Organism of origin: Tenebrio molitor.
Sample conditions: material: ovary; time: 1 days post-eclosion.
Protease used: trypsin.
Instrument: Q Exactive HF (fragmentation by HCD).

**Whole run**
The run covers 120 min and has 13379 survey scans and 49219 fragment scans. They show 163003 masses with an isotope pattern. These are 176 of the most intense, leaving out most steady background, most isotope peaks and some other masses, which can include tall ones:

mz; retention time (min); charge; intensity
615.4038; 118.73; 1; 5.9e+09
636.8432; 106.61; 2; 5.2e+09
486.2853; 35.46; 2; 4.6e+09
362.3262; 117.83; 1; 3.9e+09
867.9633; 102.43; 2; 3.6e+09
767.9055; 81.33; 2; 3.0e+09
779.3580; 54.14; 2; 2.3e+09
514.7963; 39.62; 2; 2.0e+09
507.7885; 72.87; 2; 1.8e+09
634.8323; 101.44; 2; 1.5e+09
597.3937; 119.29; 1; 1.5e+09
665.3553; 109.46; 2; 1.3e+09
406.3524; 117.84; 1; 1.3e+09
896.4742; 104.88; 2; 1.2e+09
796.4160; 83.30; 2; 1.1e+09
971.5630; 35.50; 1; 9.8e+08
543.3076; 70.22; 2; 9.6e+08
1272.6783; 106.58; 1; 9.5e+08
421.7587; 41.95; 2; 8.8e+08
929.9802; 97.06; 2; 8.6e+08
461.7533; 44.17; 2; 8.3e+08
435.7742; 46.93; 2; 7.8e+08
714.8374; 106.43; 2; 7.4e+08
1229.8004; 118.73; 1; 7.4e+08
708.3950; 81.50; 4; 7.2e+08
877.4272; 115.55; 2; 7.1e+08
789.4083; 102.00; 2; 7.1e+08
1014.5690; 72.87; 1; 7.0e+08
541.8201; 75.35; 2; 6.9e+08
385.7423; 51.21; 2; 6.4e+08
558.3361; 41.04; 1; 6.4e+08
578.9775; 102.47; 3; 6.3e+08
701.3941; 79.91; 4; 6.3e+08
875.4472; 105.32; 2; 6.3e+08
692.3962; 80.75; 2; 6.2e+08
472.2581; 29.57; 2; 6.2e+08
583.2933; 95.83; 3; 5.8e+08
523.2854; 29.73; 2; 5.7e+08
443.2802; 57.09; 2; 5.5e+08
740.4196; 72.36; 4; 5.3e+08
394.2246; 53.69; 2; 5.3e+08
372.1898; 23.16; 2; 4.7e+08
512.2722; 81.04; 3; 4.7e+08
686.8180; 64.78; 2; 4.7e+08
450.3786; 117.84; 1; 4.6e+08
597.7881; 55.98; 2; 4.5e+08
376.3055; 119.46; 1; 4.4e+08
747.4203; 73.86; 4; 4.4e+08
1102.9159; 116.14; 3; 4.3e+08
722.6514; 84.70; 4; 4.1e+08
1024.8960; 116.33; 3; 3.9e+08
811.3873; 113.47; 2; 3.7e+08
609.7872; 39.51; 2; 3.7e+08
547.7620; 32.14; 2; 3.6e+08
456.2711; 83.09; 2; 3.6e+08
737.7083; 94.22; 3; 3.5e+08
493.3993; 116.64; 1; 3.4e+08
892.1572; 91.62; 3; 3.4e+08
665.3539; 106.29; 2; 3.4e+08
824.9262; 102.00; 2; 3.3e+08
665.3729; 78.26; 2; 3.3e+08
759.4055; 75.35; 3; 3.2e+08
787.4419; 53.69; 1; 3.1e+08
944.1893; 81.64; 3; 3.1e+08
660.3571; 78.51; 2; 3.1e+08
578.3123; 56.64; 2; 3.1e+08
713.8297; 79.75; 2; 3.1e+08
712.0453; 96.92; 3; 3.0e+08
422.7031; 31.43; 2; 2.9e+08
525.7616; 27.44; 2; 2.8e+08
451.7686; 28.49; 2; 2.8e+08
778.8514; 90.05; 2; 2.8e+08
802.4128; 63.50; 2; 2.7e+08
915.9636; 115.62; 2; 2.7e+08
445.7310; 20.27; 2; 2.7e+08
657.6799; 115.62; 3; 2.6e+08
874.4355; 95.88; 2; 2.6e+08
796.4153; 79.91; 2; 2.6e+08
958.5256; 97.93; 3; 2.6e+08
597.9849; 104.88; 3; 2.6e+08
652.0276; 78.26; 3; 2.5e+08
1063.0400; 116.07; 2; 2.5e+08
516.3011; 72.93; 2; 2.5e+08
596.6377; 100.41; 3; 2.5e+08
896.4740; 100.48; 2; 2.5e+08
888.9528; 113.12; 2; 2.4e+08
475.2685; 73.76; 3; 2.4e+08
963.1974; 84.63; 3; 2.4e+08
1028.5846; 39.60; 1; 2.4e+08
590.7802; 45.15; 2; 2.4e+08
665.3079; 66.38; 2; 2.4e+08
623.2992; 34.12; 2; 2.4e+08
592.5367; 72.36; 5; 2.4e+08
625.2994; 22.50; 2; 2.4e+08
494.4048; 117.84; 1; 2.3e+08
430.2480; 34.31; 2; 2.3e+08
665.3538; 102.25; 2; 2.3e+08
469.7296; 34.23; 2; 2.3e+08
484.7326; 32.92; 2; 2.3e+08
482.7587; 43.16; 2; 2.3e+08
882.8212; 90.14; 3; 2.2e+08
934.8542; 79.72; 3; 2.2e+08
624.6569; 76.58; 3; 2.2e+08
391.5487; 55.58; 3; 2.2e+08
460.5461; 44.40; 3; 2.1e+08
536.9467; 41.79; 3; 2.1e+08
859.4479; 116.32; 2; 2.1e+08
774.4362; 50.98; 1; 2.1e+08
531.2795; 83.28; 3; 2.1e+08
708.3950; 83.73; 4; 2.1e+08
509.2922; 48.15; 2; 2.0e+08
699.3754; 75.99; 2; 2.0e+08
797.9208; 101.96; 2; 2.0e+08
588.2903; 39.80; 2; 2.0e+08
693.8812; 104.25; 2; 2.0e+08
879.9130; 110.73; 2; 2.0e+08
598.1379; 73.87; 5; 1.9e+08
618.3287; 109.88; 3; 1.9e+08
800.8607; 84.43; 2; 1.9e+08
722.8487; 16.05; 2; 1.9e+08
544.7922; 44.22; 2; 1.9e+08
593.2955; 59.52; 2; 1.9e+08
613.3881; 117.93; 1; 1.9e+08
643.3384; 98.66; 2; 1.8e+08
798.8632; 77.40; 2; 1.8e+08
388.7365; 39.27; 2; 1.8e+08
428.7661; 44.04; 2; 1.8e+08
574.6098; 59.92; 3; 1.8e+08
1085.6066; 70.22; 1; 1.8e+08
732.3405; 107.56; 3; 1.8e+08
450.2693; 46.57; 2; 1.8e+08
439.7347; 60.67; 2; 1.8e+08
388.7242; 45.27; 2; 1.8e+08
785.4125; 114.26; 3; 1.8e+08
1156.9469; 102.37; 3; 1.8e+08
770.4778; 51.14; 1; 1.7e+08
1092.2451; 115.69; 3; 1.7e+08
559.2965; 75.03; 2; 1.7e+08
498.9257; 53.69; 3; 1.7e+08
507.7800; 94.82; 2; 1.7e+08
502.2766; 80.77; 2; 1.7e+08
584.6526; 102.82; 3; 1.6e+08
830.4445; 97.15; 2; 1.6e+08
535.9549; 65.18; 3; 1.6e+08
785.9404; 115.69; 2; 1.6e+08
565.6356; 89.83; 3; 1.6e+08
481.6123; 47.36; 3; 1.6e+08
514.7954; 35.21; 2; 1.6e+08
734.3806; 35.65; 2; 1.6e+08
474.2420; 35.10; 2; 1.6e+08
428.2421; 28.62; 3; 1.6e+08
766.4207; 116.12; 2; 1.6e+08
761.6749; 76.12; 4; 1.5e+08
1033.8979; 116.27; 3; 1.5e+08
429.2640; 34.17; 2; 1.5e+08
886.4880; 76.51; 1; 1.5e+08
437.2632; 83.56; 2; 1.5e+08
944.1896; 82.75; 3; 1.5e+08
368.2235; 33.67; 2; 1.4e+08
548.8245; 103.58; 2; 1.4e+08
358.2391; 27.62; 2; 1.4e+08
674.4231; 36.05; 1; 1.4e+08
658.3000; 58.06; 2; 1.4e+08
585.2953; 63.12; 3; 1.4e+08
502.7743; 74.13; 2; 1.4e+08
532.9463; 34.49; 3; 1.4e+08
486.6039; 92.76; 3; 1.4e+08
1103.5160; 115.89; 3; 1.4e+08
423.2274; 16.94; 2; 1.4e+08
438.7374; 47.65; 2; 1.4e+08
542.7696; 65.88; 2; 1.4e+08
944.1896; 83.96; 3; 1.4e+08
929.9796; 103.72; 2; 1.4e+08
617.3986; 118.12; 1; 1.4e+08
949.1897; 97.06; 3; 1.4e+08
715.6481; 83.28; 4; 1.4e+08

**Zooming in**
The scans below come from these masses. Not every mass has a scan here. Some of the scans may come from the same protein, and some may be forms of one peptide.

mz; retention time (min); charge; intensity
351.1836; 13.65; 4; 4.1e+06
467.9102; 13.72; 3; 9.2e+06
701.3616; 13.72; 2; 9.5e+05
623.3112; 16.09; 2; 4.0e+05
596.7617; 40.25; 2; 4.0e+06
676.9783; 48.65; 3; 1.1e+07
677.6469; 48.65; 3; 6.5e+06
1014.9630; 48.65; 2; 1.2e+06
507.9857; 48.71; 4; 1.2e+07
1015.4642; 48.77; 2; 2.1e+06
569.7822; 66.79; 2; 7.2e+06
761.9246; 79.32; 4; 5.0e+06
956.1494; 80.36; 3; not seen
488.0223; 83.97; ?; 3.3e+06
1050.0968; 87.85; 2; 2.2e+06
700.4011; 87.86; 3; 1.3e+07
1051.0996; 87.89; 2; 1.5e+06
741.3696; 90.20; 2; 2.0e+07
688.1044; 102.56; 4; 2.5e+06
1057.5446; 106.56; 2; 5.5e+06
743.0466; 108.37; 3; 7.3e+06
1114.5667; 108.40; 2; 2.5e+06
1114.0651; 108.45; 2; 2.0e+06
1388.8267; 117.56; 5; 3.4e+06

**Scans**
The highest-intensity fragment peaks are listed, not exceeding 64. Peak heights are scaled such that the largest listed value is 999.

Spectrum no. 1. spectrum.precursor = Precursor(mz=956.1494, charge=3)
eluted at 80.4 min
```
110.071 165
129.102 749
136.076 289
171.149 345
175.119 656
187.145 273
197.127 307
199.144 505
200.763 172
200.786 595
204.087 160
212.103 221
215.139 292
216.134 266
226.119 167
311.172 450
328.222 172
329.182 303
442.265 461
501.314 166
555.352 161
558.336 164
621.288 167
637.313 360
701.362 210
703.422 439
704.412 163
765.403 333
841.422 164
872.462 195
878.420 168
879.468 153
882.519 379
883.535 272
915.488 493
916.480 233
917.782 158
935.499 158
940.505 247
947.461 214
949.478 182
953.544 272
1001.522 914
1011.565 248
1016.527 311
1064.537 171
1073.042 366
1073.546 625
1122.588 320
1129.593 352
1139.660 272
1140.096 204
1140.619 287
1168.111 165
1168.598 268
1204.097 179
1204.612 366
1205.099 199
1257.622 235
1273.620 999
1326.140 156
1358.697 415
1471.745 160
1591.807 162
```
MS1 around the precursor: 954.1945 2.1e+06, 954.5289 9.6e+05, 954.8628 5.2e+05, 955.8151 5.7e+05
Annotated peaks: 175.119 -> y1 +R | 915.488 -> y8 | 1016.527 -> y9 +T | 1273.620 -> y11 +PC[Carbamidomethyl] | 637.313 -> y11(2+) | 701.362 -> y12(2+) +K | 765.403 -> y13(2+) +K | 879.468 -> y15(2+) +LD | 1073.042 -> y18(2+) +NC[Carbamidomethyl]L | 1122.588 -> y19(2+) +V | 1204.097 -> y20(2+) +Y | 917.782 -> y23(3+) +TEN | 215.139 -> b2 +LT | 621.288 -> b5 +ENY | 1591.807 -> b13 | 1064.537 -> y18-17(2+) | 197.127 -> b2-18 | 187.145 -> a2 | 949.478 -> prec-18(3+) | 136.076 -> immonium Y | 1073.546 -> y18(2+) M+1
Best hit: LTENYVNC[Carbamidomethyl]LLDKKPC[Carbamidomethyl]TPDGTELKR isolated at M+2
Estimated confidence: near certain
Protein: Chemosensory protein CSP12 mRNA (A0A0C5DAQ4)

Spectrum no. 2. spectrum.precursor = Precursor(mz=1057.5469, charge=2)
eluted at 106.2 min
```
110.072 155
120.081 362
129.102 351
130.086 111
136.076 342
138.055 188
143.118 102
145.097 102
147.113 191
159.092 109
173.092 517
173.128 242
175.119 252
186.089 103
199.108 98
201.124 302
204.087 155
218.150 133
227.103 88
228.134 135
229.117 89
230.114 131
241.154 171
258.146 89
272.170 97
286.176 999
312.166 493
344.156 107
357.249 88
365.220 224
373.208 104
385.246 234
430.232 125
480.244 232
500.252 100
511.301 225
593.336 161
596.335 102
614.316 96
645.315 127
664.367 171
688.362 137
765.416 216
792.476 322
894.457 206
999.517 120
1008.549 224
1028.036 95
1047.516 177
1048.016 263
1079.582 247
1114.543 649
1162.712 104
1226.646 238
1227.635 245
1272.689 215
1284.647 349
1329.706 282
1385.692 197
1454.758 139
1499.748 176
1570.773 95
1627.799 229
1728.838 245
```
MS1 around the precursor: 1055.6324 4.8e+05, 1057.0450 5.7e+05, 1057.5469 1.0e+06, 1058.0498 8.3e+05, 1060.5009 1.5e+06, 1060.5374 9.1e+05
Annotated peaks: 147.113 -> y1 +K | 218.150 -> y2 +A | 365.220 -> y3 +F | 480.244 -> y4 +D | 593.336 -> y5 +L | 664.367 -> y6 +A | 765.416 -> y7 +T | 894.457 -> y8 +E | 1114.543 -> y10 +GY | 1227.635 -> y11 +I | 614.316 -> y11(2+) | 1284.647 -> y12 +G | 1385.692 -> y13 +T | 1499.748 -> y14 +N | 1570.773 -> y15 +A | 1627.799 -> y16 +G | 1728.838 -> y17 +T | 173.092 -> b2 +TA | 286.176 -> b3 +I | 385.246 -> b4 +V | 129.102 -> y1-18 | 130.086 -> y1-17 | 201.124 -> y2-17 | 596.335 -> b7-18 | 145.097 -> a2 | 357.249 -> a4 | 186.089 -> AN internal | 228.134 -> GIG internal | 229.117 -> LD internal | 230.114 -> TGA internal | 258.146 -> VTG internal | 344.156 -> TGAN internal | 120.081 -> immonium F | 136.076 -> immonium Y
Best hit: TAIVTGANTGIGYETALDFAK isolated at M+1
Estimated confidence: very likely
Protein: Uncharacterized protein (GEV33_008517, A0A8J6HH50)

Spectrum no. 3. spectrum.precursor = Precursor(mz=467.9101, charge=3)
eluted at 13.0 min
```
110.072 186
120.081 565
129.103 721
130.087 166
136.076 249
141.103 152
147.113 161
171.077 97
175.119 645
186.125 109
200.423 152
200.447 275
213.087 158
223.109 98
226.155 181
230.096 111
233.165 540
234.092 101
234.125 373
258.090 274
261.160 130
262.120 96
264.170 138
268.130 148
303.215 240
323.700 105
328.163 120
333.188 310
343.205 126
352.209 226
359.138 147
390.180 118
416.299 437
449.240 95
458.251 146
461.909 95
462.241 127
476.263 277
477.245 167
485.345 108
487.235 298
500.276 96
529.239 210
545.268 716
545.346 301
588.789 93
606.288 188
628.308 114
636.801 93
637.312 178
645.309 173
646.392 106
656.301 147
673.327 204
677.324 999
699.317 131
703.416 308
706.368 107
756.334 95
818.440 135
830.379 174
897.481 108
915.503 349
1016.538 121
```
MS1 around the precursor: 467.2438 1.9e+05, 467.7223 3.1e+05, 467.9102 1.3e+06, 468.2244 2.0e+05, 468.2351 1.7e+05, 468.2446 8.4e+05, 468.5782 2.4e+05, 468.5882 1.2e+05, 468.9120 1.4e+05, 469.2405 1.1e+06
Annotated peaks: 175.119 -> y1 +R | 303.215 -> y2 +K | 416.299 -> y3 +L | 545.346 -> y4 +E | 646.392 -> y5 +T | 323.700 -> y5(2+) | 703.416 -> y6 +G | 352.209 -> y6(2+) | 818.440 -> y7 +D | 915.503 -> y8 +P | 458.251 -> y8(2+) | 1016.538 -> y9 +T | 588.789 -> y10(2+) +C[Carbamidomethyl] | 637.312 -> y11(2+) +P | 226.155 -> b2 +KP | 487.235 -> b4 +C[Carbamidomethyl]T | 699.317 -> b6 +PD | 756.334 -> b7 +G | 264.170 -> y4-18(2+) | 343.205 -> y6-18(2+) | 897.481 -> y8-18 | 449.240 -> y8-18(2+) | 628.308 -> y11-18(2+) | 461.909 -> prec-18(3+) | 462.241 -> prec-17(3+) | 359.138 -> PC[Carbamidomethyl]T internal
Best hit: KPC[Carbamidomethyl]TPDGTELKR
Estimated confidence: near certain
Protein: Chemosensory protein CSP12 mRNA (A0A0C5DAQ4)

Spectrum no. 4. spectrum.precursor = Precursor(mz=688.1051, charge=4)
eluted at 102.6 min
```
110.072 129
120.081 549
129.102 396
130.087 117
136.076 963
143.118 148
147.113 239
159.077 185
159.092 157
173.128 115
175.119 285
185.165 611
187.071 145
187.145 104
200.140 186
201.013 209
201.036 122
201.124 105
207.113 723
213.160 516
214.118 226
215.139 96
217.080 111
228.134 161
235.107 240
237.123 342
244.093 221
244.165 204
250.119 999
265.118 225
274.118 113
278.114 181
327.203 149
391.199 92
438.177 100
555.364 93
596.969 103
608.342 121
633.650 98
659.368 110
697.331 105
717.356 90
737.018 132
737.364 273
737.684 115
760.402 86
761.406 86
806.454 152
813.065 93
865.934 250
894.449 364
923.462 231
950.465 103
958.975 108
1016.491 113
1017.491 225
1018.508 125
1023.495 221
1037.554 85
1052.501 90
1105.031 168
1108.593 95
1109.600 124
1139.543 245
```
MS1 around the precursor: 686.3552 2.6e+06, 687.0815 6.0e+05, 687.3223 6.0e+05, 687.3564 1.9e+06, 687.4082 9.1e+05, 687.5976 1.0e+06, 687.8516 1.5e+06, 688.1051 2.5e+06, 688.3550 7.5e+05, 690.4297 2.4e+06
Annotated peaks: none
Best hit: no peptide assigned

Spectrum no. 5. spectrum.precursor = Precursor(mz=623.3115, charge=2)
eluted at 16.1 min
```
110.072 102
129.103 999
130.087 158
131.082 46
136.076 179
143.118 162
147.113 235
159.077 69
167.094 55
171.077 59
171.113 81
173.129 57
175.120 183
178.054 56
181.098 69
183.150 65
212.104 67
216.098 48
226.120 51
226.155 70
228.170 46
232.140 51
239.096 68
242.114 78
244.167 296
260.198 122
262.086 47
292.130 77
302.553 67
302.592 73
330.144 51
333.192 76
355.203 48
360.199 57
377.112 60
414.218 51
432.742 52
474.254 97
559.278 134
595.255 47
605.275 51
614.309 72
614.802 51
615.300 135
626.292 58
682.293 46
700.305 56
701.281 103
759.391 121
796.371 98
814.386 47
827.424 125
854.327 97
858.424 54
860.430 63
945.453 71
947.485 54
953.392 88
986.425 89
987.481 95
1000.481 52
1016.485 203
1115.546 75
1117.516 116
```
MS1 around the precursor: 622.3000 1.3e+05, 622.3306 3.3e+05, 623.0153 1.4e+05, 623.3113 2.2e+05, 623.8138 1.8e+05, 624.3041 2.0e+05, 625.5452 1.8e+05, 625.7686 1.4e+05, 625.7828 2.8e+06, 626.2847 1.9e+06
Against scan 3, the neutral mass is about 156.10 Da lighter. Recurring here: scan 3's b2. Shifted by that mass: scan 3's y2 to 147.113 (y1 here), y3 to 260.198 (y2 here), y8 to 759.391 (y7 here), y9 to 860.430 (y8 here).
Annotated peaks: 147.113 -> y1 +K | 260.198 -> y2 +L | 759.391 -> y7 | 860.430 -> y8 +T | 1117.516 -> y10 +PC[Carbamidomethyl] | 226.155 -> b2 +KP | 986.425 -> b9 | 129.103 -> y1-18 | 130.087 -> y1-17 | 682.293 -> b6-17 | 614.309 -> prec-18(2+) | 614.802 -> prec-17(2+)
Best hit: KPC[Carbamidomethyl]TPDGTELK
Estimated confidence: very likely
Protein: Chemosensory protein CSP12 mRNA (A0A0C5DAQ4)

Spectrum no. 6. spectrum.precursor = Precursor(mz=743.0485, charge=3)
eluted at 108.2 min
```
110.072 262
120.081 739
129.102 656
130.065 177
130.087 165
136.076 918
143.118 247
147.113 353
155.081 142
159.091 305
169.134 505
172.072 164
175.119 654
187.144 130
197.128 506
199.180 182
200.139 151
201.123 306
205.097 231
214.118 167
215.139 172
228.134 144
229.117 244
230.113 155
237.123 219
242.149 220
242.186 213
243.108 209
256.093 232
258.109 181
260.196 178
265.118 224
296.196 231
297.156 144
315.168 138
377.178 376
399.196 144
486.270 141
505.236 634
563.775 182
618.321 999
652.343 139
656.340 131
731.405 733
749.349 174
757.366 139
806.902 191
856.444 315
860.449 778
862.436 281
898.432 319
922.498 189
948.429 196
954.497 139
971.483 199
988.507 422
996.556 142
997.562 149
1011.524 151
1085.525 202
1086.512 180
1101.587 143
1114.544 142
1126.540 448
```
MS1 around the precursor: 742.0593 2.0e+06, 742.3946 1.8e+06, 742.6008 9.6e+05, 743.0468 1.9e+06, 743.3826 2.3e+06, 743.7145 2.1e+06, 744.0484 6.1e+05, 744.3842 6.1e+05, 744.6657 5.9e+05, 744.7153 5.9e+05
Annotated peaks: 175.119 -> y1 +R | 377.178 -> y3 +SD | 505.236 -> y4 +Q | 618.321 -> y5 +L | 731.405 -> y6 +I | 860.449 -> y7 +E | 988.507 -> y8 +Q | 1101.587 -> y9 +L | 265.118 -> b2 +YT | 898.432 -> b7 | 1011.524 -> b8 +I | 1126.540 -> b9 +D | 563.775 -> b9(2+) | 971.483 -> y8-17 | 237.123 -> a2 | 187.144 -> TI-28 internal | 197.128 -> TI-18 internal | 200.139 -> NI-28 internal | 201.123 -> ID-28 internal | 215.139 -> TI internal | 228.134 -> NI internal | 229.117 -> ID internal | 230.113 -> QE-28 internal | 242.149 -> LQ internal | 242.186 -> IK internal | 258.109 -> QE internal | 136.076 -> immonium Y
Best hit: YTIKYDNIDLQEILQSDR
Estimated confidence: near certain
Protein: Chemosensory protein CSP12 mRNA (A0A0C5DAQ4)

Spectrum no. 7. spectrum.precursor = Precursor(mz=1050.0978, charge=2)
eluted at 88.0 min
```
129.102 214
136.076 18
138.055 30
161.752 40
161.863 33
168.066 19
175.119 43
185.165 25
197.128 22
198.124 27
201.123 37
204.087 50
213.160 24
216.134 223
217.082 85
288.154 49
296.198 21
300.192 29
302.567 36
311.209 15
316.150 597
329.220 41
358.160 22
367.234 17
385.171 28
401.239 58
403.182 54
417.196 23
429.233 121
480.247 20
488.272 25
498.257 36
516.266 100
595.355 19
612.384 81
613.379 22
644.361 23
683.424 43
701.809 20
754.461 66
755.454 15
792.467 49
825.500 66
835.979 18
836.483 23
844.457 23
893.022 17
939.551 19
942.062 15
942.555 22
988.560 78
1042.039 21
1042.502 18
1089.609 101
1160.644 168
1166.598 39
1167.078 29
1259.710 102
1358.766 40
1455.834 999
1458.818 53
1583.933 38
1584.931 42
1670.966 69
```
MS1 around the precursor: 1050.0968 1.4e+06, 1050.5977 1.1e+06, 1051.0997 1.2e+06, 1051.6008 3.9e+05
Annotated peaks: 175.119 -> y1 +R | 612.384 -> y5 | 683.424 -> y6 +A | 754.461 -> y7 +A | 825.500 -> y8 +A | 988.560 -> y9 +Y | 1089.609 -> y10 +T | 1160.644 -> y11 +A | 1259.710 -> y12 +V | 1358.766 -> y13 +V | 1455.834 -> y14 +P | 1583.933 -> y15 +K | 792.467 -> y15(2+) | 1670.966 -> y16 +S | 835.979 -> y16(2+) | 942.062 -> y18(2+) +VI | 217.082 -> b2 +TD | 316.150 -> b3 +V | 429.233 -> b4 +I | 516.266 -> b5 +S | 644.361 -> b6 +K | 939.551 -> b9 +PVV | 595.355 -> y5-17 | 498.257 -> b5-18 | 288.154 -> a3 | 401.239 -> a4 | 488.272 -> a5 | 185.165 -> VI-28 internal | 197.128 -> PV internal | 198.124 -> SK-18 internal | 201.123 -> IS internal | 213.160 -> VI internal | 216.134 -> SK internal | 296.198 -> PVV internal | 300.192 -> VIS internal | 311.209 -> ISK-18 internal | 329.220 -> ISK internal | 367.234 -> PVVA internal | 136.076 -> immonium Y | 836.483 -> y16(2+) M+1 | 1584.931 -> y15 M+1
Best hit: TDVISKPVVATYAAAPIVQR
Estimated confidence: near certain
Protein: Uncharacterized protein (GEV33_003184, A0A8J6LNR8)

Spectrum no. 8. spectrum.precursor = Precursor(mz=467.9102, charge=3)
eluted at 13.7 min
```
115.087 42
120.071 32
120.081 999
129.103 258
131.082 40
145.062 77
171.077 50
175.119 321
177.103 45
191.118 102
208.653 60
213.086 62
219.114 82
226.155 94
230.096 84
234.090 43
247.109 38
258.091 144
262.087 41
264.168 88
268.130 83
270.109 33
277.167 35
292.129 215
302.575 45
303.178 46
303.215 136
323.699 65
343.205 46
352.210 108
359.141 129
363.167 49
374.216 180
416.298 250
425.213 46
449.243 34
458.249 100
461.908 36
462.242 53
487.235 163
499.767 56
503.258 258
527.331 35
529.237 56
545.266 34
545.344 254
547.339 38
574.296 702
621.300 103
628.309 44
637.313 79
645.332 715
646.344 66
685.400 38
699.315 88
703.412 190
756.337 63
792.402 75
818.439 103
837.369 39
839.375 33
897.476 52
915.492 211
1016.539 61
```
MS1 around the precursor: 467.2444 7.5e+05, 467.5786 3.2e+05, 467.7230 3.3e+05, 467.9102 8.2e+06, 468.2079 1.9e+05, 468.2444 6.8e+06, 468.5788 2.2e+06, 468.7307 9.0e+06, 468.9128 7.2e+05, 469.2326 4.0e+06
Same precursor as scan 3. The peaks in common include scan 3's y5(2+), y6, y6(2+), y7, y8, y8(2+), y9 and y11(2+).
Annotated peaks: 175.119 -> y1 +R | 303.215 -> y2 +K | 416.298 -> y3 +L | 208.653 -> y3(2+) | 545.344 -> y4 +E | 323.699 -> y5(2+) +T | 703.412 -> y6 +G | 352.210 -> y6(2+) | 818.439 -> y7 +D | 915.492 -> y8 +P | 458.249 -> y8(2+) | 1016.539 -> y9 +T | 637.313 -> y11(2+) +PC[Carbamidomethyl] | 425.213 -> y11(3+) | 226.155 -> b2 +KP | 487.235 -> b4 +C[Carbamidomethyl]T | 699.315 -> b6 +PD | 756.337 -> b7 +G | 527.331 -> y4-18 | 264.168 -> y4-18(2+) | 685.400 -> y6-18 | 343.205 -> y6-18(2+) | 897.476 -> y8-18 | 449.243 -> y8-18(2+) | 499.767 -> y9-18(2+) | 628.309 -> y11-18(2+) | 839.375 -> b8-18 | 461.908 -> prec-18(3+) | 270.109 -> PDG internal | 359.141 -> PC[Carbamidomethyl]T internal | 462.242 -> prec-18(3+) M+1
Best hit: KPC[Carbamidomethyl]TPDGTELKR
Estimated confidence: near certain
Protein: Chemosensory protein CSP12 mRNA (A0A0C5DAQ4)

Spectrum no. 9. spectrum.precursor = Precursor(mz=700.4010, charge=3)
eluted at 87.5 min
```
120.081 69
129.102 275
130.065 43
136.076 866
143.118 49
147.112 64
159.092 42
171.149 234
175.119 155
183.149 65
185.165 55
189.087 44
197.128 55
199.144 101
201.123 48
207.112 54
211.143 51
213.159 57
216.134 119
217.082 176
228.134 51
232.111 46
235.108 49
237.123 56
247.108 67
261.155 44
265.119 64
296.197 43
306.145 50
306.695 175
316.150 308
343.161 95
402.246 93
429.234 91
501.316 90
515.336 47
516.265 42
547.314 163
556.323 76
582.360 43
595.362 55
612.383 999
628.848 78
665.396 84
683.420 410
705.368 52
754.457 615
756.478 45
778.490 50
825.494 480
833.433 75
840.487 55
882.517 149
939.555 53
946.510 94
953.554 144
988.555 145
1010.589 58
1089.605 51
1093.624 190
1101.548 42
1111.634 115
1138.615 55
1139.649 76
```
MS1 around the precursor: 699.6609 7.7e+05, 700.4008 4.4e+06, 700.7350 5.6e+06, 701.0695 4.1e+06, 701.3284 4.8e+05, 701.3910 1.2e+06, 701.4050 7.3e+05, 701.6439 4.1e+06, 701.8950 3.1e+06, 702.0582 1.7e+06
The same neutral mass as scan 7, at another charge. The peaks in common include that scan's b9, y1, y5, y6, y7, y8, y9 and y10.
Annotated peaks: 175.119 -> y1 +R | 402.246 -> y3 +VQ | 612.383 -> y5 +PI | 306.695 -> y5(2+) | 683.420 -> y6 +A | 754.457 -> y7 +A | 825.494 -> y8 +A | 988.555 -> y9 +Y | 1089.605 -> y10 +T | 217.082 -> b2 +TD | 316.150 -> b3 +V | 429.234 -> b4 +I | 516.265 -> b5 +S | 840.487 -> b8 +KPV | 939.555 -> b9 +V | 1010.589 -> b10 +A | 1111.634 -> b11 +T | 556.323 -> b11(2+) | 595.362 -> y5-17 | 1093.624 -> b11-18 | 547.314 -> b11-18(2+) | 628.848 -> b12-18(2+) | 189.087 -> a2 | 171.149 -> VV-28 internal | 183.149 -> PI-28 internal | 185.165 -> VI-28 internal | 197.128 -> PV internal | 199.144 -> VV internal | 201.123 -> IS internal | 207.112 -> YA-28 internal | 211.143 -> PI internal | 213.159 -> VI internal | 216.134 -> SK internal | 228.134 -> VQ internal | 235.108 -> YA internal | 237.123 -> TY-28 internal | 247.108 -> TY-18 internal | 265.119 -> TY internal | 296.197 -> PVV internal | 306.145 -> YAA internal | 136.076 -> immonium Y
Best hit: TDVISKPVVATYAAAPIVQR
Estimated confidence: near certain
Protein: Uncharacterized protein (GEV33_003184, A0A8J6LNR8)

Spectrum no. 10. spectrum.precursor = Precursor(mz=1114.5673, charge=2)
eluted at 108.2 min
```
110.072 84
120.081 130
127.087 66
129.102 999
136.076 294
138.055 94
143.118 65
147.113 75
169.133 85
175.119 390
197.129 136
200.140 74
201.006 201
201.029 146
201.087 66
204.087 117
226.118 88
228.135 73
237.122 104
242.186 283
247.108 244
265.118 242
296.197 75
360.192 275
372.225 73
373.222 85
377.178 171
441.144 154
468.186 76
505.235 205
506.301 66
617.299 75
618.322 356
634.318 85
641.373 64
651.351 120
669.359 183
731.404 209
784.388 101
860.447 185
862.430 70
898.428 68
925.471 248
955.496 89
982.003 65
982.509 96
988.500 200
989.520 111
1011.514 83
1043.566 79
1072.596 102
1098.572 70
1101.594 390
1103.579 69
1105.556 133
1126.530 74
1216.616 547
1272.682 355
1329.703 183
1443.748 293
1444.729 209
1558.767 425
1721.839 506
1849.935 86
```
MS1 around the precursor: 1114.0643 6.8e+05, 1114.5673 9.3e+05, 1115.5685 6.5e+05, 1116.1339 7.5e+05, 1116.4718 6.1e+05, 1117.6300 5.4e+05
Annotated peaks: 175.119 -> y1 +R | 377.178 -> y3 +SD | 505.235 -> y4 +Q | 618.322 -> y5 +L | 731.404 -> y6 +I | 860.447 -> y7 +E | 988.500 -> y8 +Q | 1101.594 -> y9 +L | 1216.616 -> y10 +D | 1329.703 -> y11 +I | 1443.748 -> y12 +N | 1558.767 -> y13 +D | 1721.839 -> y14 +Y | 1849.935 -> y15 +K | 925.471 -> y15(2+) | 982.003 -> y16(2+) +I | 265.118 -> b2 +YT | 506.301 -> b4 +IK | 669.359 -> b5 +Y | 784.388 -> b6 +D | 898.428 -> b7 +N | 1011.514 -> b8 +I | 1126.530 -> b9 +D | 247.108 -> b2-18 | 360.192 -> b3-18 | 651.351 -> b5-18 | 237.122 -> a2 | 1105.556 -> prec-17(2+) | 200.140 -> NI-28 internal | 228.135 -> NI internal | 242.186 -> IK internal | 136.076 -> immonium Y | 982.509 -> y16(2+) M+1
Best hit: YTIKYDNIDLQEILQSDR isolated at M+1
Estimated confidence: near certain
Protein: Chemosensory protein CSP12 mRNA (A0A0C5DAQ4)

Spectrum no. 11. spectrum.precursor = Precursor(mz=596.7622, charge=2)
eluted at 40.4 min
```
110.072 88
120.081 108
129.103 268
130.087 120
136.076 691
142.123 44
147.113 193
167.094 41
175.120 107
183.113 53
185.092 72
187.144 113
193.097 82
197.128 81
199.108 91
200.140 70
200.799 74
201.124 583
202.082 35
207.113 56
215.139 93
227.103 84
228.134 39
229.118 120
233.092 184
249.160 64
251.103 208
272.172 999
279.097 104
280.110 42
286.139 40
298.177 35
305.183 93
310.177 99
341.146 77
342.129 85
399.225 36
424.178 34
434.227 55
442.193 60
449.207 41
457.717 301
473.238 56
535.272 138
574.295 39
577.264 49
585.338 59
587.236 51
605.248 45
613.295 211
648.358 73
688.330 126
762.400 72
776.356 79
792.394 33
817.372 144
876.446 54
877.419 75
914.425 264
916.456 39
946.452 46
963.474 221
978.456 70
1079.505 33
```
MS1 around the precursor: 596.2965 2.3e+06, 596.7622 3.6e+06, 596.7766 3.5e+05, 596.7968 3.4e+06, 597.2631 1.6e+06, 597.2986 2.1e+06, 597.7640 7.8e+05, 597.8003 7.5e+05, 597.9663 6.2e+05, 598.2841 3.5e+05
Annotated peaks: 147.113 -> y1 +K | 310.177 -> y2 +Y | 473.238 -> y3 +Y | 688.330 -> y5 +NT | 817.372 -> y6 +E | 914.425 -> y7 +P | 457.717 -> y7(2+) | 279.097 -> b2 +YD | 129.103 -> y1-18 | 130.087 -> y1-17 | 449.207 -> y7-17(2+) | 251.103 -> a2 | 341.146 -> PEN internal | 342.129 -> DPE internal | 442.193 -> PENT internal | 136.076 -> immonium Y
Best hit: YDPENTYYK
Estimated confidence: near certain
Protein: Chemosensory protein CSP12 mRNA (A0A0C5DAQ4)

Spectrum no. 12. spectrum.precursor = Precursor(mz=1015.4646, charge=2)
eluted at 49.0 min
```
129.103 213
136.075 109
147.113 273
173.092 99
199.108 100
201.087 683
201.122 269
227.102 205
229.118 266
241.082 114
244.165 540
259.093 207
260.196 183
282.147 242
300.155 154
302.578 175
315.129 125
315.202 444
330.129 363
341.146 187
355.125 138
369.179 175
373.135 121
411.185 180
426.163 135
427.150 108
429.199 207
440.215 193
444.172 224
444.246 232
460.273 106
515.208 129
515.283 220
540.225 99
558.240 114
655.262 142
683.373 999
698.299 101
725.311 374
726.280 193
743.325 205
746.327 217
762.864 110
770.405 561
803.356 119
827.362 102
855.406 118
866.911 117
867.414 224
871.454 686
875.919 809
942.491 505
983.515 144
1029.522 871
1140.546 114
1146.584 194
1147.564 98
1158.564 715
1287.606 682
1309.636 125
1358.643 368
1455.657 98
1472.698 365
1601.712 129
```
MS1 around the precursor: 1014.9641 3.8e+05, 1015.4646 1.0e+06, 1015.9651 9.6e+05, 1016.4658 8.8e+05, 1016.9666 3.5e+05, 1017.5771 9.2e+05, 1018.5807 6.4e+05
Annotated peaks: 147.113 -> y1 +K | 260.196 -> y2 +L | 460.273 -> y4 +AE | 855.406 -> y7 +EHE | 983.515 -> y8 +K | 1146.584 -> y9 +Y | 1309.636 -> y10 +Y | 762.864 -> y12(2+) +NT | 875.919 -> y14(2+) +PE | 129.103 -> y1-18 | 866.911 -> y14-18(2+) | 867.414 -> y14-17(2+) | 136.075 -> immonium Y
Best hit: YDPENTYYKEHEAELK isolated at M+1
Estimated confidence: very likely
Protein: Chemosensory protein CSP12 mRNA (A0A0C5DAQ4)

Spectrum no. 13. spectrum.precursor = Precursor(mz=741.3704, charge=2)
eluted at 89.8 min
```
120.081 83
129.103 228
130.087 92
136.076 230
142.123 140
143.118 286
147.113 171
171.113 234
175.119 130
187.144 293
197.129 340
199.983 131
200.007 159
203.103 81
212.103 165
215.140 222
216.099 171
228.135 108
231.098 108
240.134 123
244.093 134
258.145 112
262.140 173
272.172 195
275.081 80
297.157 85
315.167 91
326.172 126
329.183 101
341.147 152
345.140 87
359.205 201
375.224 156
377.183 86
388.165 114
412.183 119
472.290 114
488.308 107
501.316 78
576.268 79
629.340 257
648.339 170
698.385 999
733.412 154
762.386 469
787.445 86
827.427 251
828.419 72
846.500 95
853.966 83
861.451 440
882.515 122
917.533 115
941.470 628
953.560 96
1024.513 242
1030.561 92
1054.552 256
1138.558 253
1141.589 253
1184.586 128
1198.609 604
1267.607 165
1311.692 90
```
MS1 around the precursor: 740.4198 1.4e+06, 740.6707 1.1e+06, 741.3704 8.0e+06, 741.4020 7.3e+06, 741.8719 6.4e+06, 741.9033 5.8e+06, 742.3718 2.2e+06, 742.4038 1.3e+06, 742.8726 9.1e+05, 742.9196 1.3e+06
Annotated peaks: 147.113 -> y1 +K | 262.140 -> y2 +D | 375.224 -> y3 +L | 488.308 -> y4 +L | 648.339 -> y5 +C[Carbamidomethyl] | 762.386 -> y6 +N | 861.451 -> y7 +V | 1024.513 -> y8 +Y | 1138.558 -> y9 +N | 1267.607 -> y10 +E | 215.140 -> b2 +LT | 129.103 -> y1-18 | 130.087 -> y1-17 | 197.129 -> b2-18 | 326.172 -> b3-18 | 187.144 -> a2 | 345.140 -> TEN internal | 377.183 -> NYV internal | 388.165 -> NC[Carbamidomethyl]L internal | 136.076 -> immonium Y
Best hit: LTENYVNC[Carbamidomethyl]LLDK
Estimated confidence: near certain
Protein: Chemosensory protein CSP12 mRNA (A0A0C5DAQ4)
Probable co-eluting peptide: GIIGSLNEPELSPR, charge 2, m/z 741.40; its peaks: 171.113 -> b2 | 175.119 -> y1 | 272.172 -> y2 | 359.205 -> y3 | 472.290 -> y4 | 698.385 -> y6 | 827.427 -> y7 | 941.470 -> y8 | 1054.552 -> y9 | 1141.589 -> y10 | 1198.609 -> y11 | 1311.692 -> y12

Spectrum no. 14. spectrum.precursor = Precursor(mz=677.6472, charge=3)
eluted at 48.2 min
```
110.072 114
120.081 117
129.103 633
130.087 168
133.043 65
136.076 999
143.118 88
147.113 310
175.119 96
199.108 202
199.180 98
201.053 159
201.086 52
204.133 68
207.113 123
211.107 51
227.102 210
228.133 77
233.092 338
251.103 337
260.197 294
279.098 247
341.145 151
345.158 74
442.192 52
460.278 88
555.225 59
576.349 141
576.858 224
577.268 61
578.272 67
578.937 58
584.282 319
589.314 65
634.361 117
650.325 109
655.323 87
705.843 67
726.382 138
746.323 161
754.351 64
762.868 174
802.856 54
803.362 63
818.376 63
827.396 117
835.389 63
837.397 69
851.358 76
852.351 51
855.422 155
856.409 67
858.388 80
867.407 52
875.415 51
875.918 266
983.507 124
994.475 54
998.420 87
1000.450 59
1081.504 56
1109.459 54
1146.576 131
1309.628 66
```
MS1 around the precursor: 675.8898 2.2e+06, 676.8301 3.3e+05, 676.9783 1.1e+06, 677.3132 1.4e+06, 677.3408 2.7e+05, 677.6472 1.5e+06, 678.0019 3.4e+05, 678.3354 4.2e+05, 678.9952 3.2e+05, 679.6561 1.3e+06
Annotated peaks: 147.113 -> y1 +K | 260.197 -> y2 +L | 460.278 -> y4 +AE | 589.314 -> y5 +E | 726.382 -> y6 +H | 855.422 -> y7 +E | 983.507 -> y8 +K | 1146.576 -> y9 +Y | 1309.628 -> y10 +Y | 655.323 -> y10(2+) | 705.843 -> y11(2+) +T | 762.868 -> y12(2+) +N | 827.396 -> y13(2+) +E | 875.918 -> y14(2+) +P | 584.282 -> y14(3+) | 279.098 -> b2 +YD | 129.103 -> y1-18 | 130.087 -> y1-17 | 837.397 -> y7-18 | 754.351 -> y12-17(2+) | 818.376 -> y13-18(2+) | 867.407 -> y14-17(2+) | 251.103 -> a2 | 199.108 -> PE-28 internal | 201.086 -> EA internal | 227.102 -> PE internal | 341.145 -> PEN internal | 442.192 -> PENT internal | 110.072 -> immonium H | 136.076 -> immonium Y
Best hit: YDPENTYYKEHEAELK isolated at M+2
Estimated confidence: near certain
Protein: Chemosensory protein CSP12 mRNA (A0A0C5DAQ4)

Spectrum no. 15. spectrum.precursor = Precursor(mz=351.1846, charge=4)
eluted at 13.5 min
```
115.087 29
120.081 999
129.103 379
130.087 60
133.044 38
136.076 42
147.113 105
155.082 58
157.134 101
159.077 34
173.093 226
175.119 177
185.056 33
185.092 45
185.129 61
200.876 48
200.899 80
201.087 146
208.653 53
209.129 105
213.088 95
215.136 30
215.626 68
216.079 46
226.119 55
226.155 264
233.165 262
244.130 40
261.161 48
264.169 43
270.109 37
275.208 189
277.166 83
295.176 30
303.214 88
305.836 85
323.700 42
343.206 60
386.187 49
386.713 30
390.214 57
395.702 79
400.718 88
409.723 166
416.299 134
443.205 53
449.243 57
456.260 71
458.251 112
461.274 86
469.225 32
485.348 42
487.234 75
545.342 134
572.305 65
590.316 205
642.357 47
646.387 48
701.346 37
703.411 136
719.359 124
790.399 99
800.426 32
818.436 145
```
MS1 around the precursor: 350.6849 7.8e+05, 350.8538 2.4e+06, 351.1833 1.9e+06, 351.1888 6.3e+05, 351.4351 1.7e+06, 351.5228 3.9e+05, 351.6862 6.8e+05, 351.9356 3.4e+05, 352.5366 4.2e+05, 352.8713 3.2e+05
Same neutral mass as scan 8, at another charge and at about the same time. The peaks in common include that scan's y2, y3, y3(2+), y4, y5(2+), y6, y7 and y8(2+).
Annotated peaks: 175.119 -> y1 +R | 303.214 -> y2 +K | 416.299 -> y3 +L | 208.653 -> y3(2+) | 545.342 -> y4 +E | 646.387 -> y5 +T | 323.700 -> y5(2+) | 703.411 -> y6 +G | 818.436 -> y7 +D | 409.723 -> y7(2+) | 458.251 -> y8(2+) +P | 305.836 -> y8(3+) | 226.155 -> b2 +KP | 386.187 -> b3 +C[Carbamidomethyl] | 487.234 -> b4 +T | 264.169 -> y4-18(2+) | 343.206 -> y6-18(2+) | 800.426 -> y7-18 | 400.718 -> y7-18(2+) | 449.243 -> y8-18(2+) | 209.129 -> b2-17 | 469.225 -> b4-18 | 270.109 -> PDG internal | 133.044 -> immonium C(cam)
Best hit: KPC[Carbamidomethyl]TPDGTELKR
Estimated confidence: near certain
Protein: Chemosensory protein CSP12 mRNA (A0A0C5DAQ4)
Probable co-eluting peptide: FLAEEADKK, charge 3, m/z 350.85; its peaks: 147.113 -> y1 | 261.161 -> b2 | 275.208 -> y2 | 461.274 -> y4 | 590.316 -> y5 | 719.359 -> y6 | 790.399 -> y7

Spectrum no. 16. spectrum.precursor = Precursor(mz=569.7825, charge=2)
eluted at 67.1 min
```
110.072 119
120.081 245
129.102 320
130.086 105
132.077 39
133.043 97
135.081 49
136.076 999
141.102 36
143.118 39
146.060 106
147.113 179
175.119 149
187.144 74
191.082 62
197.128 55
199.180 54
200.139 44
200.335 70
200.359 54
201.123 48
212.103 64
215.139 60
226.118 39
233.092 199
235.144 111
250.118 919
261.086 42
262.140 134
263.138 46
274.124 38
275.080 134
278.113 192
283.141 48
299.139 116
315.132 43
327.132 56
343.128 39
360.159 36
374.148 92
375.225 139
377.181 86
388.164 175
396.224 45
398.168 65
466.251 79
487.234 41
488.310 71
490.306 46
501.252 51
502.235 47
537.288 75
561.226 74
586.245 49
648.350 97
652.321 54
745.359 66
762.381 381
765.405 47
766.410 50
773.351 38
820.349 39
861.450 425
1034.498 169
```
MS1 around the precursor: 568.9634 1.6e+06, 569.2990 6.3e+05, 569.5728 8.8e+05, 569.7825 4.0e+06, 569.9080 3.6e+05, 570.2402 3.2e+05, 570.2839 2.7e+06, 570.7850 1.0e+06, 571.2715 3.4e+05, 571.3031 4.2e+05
Relative to scan 13, the neutral mass is about 343.18 Da lighter. The peaks in common include that scan's y1, y2, y3, y4, y6 and y7.
Annotated peaks: 147.113 -> y1 +K | 262.140 -> y2 +D | 375.225 -> y3 +L | 488.310 -> y4 +L | 762.381 -> y6 +NC[Carbamidomethyl] | 861.450 -> y7 +V | 278.113 -> b2 +NY | 377.181 -> b3 +V | 129.102 -> y1-18 | 130.086 -> y1-17 | 745.359 -> y6-17 | 261.086 -> b2-17 | 360.159 -> b3-17 | 250.118 -> a2 | 235.144 -> YV-28 internal | 263.138 -> YV internal | 274.124 -> C[Carbamidomethyl]L internal | 275.080 -> NC[Carbamidomethyl] internal | 374.148 -> VNC[Carbamidomethyl] internal | 388.164 -> NC[Carbamidomethyl]L internal | 487.234 -> VNC[Carbamidomethyl]L internal | 501.252 -> NC[Carbamidomethyl]LL internal | 502.235 -> C[Carbamidomethyl]LLD internal | 133.043 -> immonium C(cam) | 136.076 -> immonium Y
Best hit: NYVNC[Carbamidomethyl]LLDK
Estimated confidence: near certain
Protein: Chemosensory protein CSP12 mRNA (A0A0C5DAQ4)

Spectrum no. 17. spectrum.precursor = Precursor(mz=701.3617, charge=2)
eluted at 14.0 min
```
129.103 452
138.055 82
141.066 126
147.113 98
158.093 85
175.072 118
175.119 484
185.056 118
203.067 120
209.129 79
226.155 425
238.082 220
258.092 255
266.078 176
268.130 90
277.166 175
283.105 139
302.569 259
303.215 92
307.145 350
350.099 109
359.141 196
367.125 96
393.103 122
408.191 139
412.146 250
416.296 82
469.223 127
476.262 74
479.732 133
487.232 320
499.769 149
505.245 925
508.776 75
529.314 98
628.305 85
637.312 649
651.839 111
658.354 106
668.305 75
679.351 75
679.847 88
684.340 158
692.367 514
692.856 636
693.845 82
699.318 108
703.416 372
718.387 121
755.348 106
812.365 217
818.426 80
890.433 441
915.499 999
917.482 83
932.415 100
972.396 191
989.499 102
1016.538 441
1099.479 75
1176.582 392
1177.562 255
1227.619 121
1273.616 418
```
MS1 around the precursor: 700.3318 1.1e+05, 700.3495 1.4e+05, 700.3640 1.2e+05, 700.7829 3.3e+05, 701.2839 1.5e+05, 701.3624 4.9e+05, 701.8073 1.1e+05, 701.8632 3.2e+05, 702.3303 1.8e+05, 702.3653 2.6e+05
Same neutral mass as scan 8, at another charge and at about the same time. The peaks in common include that scan's y1, y2, y3, y6, y7, y8, y9 and y11(2+).
Annotated peaks: 175.119 -> y1 +R | 303.215 -> y2 +K | 416.296 -> y3 +L | 703.416 -> y6 +GTE | 818.426 -> y7 +D | 915.499 -> y8 +P | 1016.538 -> y9 +T | 508.776 -> y9(2+) | 1176.582 -> y10 +C[Carbamidomethyl] | 1273.616 -> y11 +P | 637.312 -> y11(2+) | 226.155 -> b2 +KP | 487.232 -> b4 +C[Carbamidomethyl]T | 699.318 -> b6 +PD | 1227.619 -> b11 | 158.093 -> y1-17 | 499.769 -> y9-18(2+) | 628.305 -> y11-18(2+) | 209.129 -> b2-17 | 469.223 -> b4-18 | 692.367 -> prec-18(2+) | 692.856 -> prec-17(2+) | 258.092 -> PC[Carbamidomethyl] internal | 359.141 -> PC[Carbamidomethyl]T internal
Best hit: KPC[Carbamidomethyl]TPDGTELKR
Estimated confidence: near certain
Protein: Chemosensory protein CSP12 mRNA (A0A0C5DAQ4)

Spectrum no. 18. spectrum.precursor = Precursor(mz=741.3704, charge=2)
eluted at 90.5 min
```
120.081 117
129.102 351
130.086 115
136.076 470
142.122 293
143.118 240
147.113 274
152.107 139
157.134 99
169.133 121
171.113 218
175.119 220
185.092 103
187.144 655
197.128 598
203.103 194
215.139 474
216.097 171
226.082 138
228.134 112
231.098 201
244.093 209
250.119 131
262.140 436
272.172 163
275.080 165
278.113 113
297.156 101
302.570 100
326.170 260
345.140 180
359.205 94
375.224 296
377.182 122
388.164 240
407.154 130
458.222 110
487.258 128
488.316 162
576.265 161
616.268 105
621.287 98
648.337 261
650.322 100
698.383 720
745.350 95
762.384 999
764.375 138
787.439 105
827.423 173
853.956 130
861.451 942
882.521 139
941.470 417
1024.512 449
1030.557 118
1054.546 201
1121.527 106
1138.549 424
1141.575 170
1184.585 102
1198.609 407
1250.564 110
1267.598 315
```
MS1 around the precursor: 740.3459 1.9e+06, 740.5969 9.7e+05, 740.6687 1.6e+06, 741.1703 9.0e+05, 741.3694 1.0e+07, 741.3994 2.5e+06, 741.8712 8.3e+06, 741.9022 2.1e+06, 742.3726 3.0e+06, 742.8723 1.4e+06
The same precursor as scan 13. The peaks in common include scan 13's y2, y3, y5, y6, y7, y8, y9 and y10.
Annotated peaks: 147.113 -> y1 +K | 262.140 -> y2 +D | 375.224 -> y3 +L | 648.337 -> y5 +C[Carbamidomethyl]L | 762.384 -> y6 +N | 861.451 -> y7 +V | 1024.512 -> y8 +Y | 1138.549 -> y9 +N | 1267.598 -> y10 +E | 215.139 -> b2 +LT | 458.222 -> b4 +EN | 621.287 -> b5 +Y | 129.102 -> y1-18 | 130.086 -> y1-17 | 745.350 -> y6-17 | 1121.527 -> y9-17 | 1250.564 -> y10-17 | 197.128 -> b2-18 | 326.170 -> b3-18 | 187.144 -> a2 | 203.103 -> TE-28 internal | 216.097 -> EN-28 internal | 226.082 -> EN-18 internal | 231.098 -> TE internal | 244.093 -> EN internal | 250.119 -> NY-28 internal | 275.080 -> NC[Carbamidomethyl] internal | 278.113 -> NY internal | 345.140 -> TEN internal | 377.182 -> NYV internal | 388.164 -> NC[Carbamidomethyl]L internal | 407.154 -> ENY internal | 136.076 -> immonium Y
Best hit: LTENYVNC[Carbamidomethyl]LLDK
Estimated confidence: near certain
Protein: Chemosensory protein CSP12 mRNA (A0A0C5DAQ4)

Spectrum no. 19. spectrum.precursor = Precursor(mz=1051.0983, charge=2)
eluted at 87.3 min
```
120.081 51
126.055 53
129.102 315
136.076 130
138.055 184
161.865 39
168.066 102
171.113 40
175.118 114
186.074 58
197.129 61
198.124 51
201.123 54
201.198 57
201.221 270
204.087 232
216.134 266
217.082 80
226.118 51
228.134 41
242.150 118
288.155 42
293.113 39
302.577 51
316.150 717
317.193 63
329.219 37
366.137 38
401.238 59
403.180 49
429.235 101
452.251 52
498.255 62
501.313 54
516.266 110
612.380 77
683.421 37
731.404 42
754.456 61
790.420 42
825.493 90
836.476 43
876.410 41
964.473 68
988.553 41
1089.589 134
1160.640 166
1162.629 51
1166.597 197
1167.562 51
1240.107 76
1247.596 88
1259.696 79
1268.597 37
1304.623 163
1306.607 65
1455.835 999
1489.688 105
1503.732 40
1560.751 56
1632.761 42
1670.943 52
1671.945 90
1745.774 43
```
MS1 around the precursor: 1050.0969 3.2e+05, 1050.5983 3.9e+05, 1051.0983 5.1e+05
Annotated peaks: 175.118 -> y1 +R | 612.380 -> y5 | 683.421 -> y6 +A | 754.456 -> y7 +A | 825.493 -> y8 +A | 988.553 -> y9 +Y | 1089.589 -> y10 +T | 1160.640 -> y11 +A | 1259.696 -> y12 +V | 1455.835 -> y14 +PV | 1670.943 -> y16 +SK | 217.082 -> b2 +TD | 316.150 -> b3 +V | 429.235 -> b4 +I | 516.266 -> b5 +S | 498.255 -> b5-18 | 288.155 -> a3 | 401.238 -> a4 | 171.113 -> VA internal | 197.129 -> PV internal | 198.124 -> SK-18 internal | 201.123 -> IS internal | 216.134 -> SK internal | 228.134 -> VQ internal | 329.219 -> ISK internal | 136.076 -> immonium Y | 1671.945 -> y16 M+1
Best hit: TDVISKPVVATYAAAPIVQR isolated at M+2
Estimated confidence: near certain
Protein: Uncharacterized protein (GEV33_003184, A0A8J6LNR8)

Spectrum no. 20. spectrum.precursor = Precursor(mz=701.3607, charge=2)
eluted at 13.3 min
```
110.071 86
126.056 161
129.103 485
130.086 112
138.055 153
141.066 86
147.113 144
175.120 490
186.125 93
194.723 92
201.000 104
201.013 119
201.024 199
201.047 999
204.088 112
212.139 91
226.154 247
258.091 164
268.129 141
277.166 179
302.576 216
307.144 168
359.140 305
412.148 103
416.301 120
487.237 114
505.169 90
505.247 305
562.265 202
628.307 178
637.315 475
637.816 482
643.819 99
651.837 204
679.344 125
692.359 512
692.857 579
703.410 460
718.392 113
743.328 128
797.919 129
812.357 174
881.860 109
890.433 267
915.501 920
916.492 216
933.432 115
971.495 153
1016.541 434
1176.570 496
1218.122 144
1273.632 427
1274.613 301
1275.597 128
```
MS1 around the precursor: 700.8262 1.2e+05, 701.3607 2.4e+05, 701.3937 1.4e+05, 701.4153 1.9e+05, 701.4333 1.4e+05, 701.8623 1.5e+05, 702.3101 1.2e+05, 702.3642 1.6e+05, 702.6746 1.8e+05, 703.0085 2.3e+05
Same neutral mass as scan 3, in a different charge state and at about the same time. The peaks in common include that scan's b2, b4, y1, y3, y6, y8, y9 and y11(2+).
Annotated peaks: 175.120 -> y1 +R | 416.301 -> y3 +LK | 703.410 -> y6 +GTE | 915.501 -> y8 +PD | 1016.541 -> y9 +T | 1176.570 -> y10 +C[Carbamidomethyl] | 1273.632 -> y11 +P | 637.315 -> y11(2+) | 226.154 -> b2 +KP | 487.237 -> b4 +C[Carbamidomethyl]T | 628.307 -> y11-18(2+) | 692.359 -> prec-18(2+) | 692.857 -> prec-17(2+) | 258.091 -> PC[Carbamidomethyl] internal | 359.140 -> PC[Carbamidomethyl]T internal | 637.816 -> y11(2+) M+1
Best hit: KPC[Carbamidomethyl]TPDGTELKR
Estimated confidence: near certain
Protein: Chemosensory protein CSP12 mRNA (A0A0C5DAQ4)

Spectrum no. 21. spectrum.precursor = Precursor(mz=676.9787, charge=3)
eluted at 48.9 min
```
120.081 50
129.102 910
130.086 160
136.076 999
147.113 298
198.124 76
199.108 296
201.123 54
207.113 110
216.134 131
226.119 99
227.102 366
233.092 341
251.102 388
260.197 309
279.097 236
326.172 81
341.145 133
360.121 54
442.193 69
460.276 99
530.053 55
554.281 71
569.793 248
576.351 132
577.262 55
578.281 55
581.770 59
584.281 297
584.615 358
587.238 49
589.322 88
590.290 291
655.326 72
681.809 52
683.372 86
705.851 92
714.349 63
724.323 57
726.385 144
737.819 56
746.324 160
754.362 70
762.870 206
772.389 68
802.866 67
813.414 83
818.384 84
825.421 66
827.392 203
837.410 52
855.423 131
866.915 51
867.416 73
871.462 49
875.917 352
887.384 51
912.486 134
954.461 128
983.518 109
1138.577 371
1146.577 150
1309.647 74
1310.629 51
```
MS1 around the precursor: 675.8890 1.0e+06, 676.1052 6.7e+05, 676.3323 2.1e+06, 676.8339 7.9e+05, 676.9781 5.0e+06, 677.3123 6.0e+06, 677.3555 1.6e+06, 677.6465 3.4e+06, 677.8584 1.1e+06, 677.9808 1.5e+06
Compared with scan 11, this peptide measures about 836.40 Da heavier. Shared peaks include scan 11's b2 and y1. Shifted by that mass, divided by the ion's charge: scan 11's y2 to 1146.577 (y9 here), y3 to 1309.647 (y10 here), y7(2+) to 875.917 (y14(2+) here).
Annotated peaks: 147.113 -> y1 +K | 260.197 -> y2 +L | 460.276 -> y4 +AE | 589.322 -> y5 +E | 726.385 -> y6 +H | 855.423 -> y7 +E | 983.518 -> y8 +K | 1146.577 -> y9 +Y | 1309.647 -> y10 +Y | 655.326 -> y10(2+) | 705.851 -> y11(2+) +T | 762.870 -> y12(2+) +N | 827.392 -> y13(2+) +E | 875.917 -> y14(2+) +P | 584.281 -> y14(3+) | 279.097 -> b2 +YD | 129.102 -> y1-18 | 130.086 -> y1-17 | 837.410 -> y7-18 | 754.362 -> y12-17(2+) | 818.384 -> y13-18(2+) | 866.915 -> y14-18(2+) | 251.102 -> a2 | 199.108 -> PE-28 internal | 227.102 -> PE internal | 341.145 -> PEN internal | 442.193 -> PENT internal | 136.076 -> immonium Y | 584.615 -> y14(3+) M+1 | 867.416 -> y14-18(2+) M+1
Best hit: YDPENTYYKEHEAELK
Estimated confidence: near certain
Protein: Chemosensory protein CSP12 mRNA (A0A0C5DAQ4)

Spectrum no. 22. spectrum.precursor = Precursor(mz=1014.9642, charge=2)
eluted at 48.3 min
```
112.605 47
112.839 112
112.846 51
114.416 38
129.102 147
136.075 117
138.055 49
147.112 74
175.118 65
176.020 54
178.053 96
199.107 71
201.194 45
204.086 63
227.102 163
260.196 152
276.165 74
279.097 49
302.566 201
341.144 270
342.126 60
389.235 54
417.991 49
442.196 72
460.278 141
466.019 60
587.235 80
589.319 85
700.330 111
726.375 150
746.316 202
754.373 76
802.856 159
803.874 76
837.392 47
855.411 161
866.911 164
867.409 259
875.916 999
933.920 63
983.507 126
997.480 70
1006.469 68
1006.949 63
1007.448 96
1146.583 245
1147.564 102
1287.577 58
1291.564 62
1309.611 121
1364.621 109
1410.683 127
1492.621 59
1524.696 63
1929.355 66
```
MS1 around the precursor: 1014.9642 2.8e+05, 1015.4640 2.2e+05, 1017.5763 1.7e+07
The same neutral mass as scan 21, in a different charge state. The peaks in common include that scan's y2, y4, y5, y6, y7, y8, y9 and y14(2+).
Annotated peaks: 147.112 -> y1 +K | 260.196 -> y2 +L | 389.235 -> y3 +E | 460.278 -> y4 +A | 589.319 -> y5 +E | 726.375 -> y6 +H | 855.411 -> y7 +E | 983.507 -> y8 +K | 1146.583 -> y9 +Y | 1410.683 -> y11 +TY | 875.916 -> y14(2+) +PEN | 279.097 -> b2 +YD | 129.102 -> y1-18 | 866.911 -> y14-18(2+) | 867.409 -> y14-17(2+) | 199.107 -> PE-28 internal | 227.102 -> PE internal | 341.144 -> PEN internal | 342.126 -> DPE internal | 442.196 -> PENT internal | 136.075 -> immonium Y
Best hit: YDPENTYYKEHEAELK
Estimated confidence: near certain
Protein: Chemosensory protein CSP12 mRNA (A0A0C5DAQ4)

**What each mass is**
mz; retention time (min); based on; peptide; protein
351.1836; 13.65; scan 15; KPC[Carbamidomethyl]TPDGTELKR; Chemosensory protein CSP12 mRNA (A0A0C5DAQ4)
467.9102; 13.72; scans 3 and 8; KPC[Carbamidomethyl]TPDGTELKR; Chemosensory protein CSP12 mRNA (A0A0C5DAQ4)
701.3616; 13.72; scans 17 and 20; KPC[Carbamidomethyl]TPDGTELKR; Chemosensory protein CSP12 mRNA (A0A0C5DAQ4)
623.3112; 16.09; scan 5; KPC[Carbamidomethyl]TPDGTELK; Chemosensory protein CSP12 mRNA (A0A0C5DAQ4)
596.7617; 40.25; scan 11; YDPENTYYK; Chemosensory protein CSP12 mRNA (A0A0C5DAQ4)
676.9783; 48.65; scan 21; YDPENTYYKEHEAELK; Chemosensory protein CSP12 mRNA (A0A0C5DAQ4)
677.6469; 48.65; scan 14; YDPENTYYKEHEAELK isolated at M+2; Chemosensory protein CSP12 mRNA (A0A0C5DAQ4)
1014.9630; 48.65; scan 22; YDPENTYYKEHEAELK; Chemosensory protein CSP12 mRNA (A0A0C5DAQ4)
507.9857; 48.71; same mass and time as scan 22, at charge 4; YDPENTYYKEHEAELK; Chemosensory protein CSP12 mRNA (A0A0C5DAQ4)
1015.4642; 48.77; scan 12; YDPENTYYKEHEAELK isolated at M+1; Chemosensory protein CSP12 mRNA (A0A0C5DAQ4)
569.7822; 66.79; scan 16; NYVNC[Carbamidomethyl]LLDK; Chemosensory protein CSP12 mRNA (A0A0C5DAQ4)
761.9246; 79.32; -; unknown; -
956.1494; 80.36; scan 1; LTENYVNC[Carbamidomethyl]LLDKKPC[Carbamidomethyl]TPDGTELKR isolated at M+2; Chemosensory protein CSP12 mRNA (A0A0C5DAQ4)
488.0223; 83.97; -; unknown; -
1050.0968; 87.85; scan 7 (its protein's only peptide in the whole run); TDVISKPVVATYAAAPIVQR; Uncharacterized protein (A0A8J6LNR8) (rests on one peptide)
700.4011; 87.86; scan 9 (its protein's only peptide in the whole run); TDVISKPVVATYAAAPIVQR; Uncharacterized protein (A0A8J6LNR8) (rests on one peptide)
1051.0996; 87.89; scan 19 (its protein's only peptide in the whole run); TDVISKPVVATYAAAPIVQR isolated at M+2; Uncharacterized protein (A0A8J6LNR8) (rests on one peptide)
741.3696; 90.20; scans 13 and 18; LTENYVNC[Carbamidomethyl]LLDK; Chemosensory protein CSP12 mRNA (A0A0C5DAQ4)
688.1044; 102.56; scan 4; unknown; -
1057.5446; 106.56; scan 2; TAIVTGANTGIGYETALDFAK isolated at M+1; Uncharacterized protein (A0A8J6HH50)
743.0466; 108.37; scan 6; YTIKYDNIDLQEILQSDR; Chemosensory protein CSP12 mRNA (A0A0C5DAQ4)
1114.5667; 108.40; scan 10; YTIKYDNIDLQEILQSDR isolated at M+1; Chemosensory protein CSP12 mRNA (A0A0C5DAQ4)
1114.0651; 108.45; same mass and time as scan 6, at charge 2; YTIKYDNIDLQEILQSDR; Chemosensory protein CSP12 mRNA (A0A0C5DAQ4)
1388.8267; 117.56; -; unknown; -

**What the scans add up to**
- Scans 1, 3, 5, 6, 8, 10, 11, 12, 13, 14, 15, 16, 17, 18, 20, 21 and 22: 8 peptides of Chemosensory protein CSP12 mRNA (A0A0C5DAQ4). These scans cover residues 23-64 and 107-122 of its 124 residues.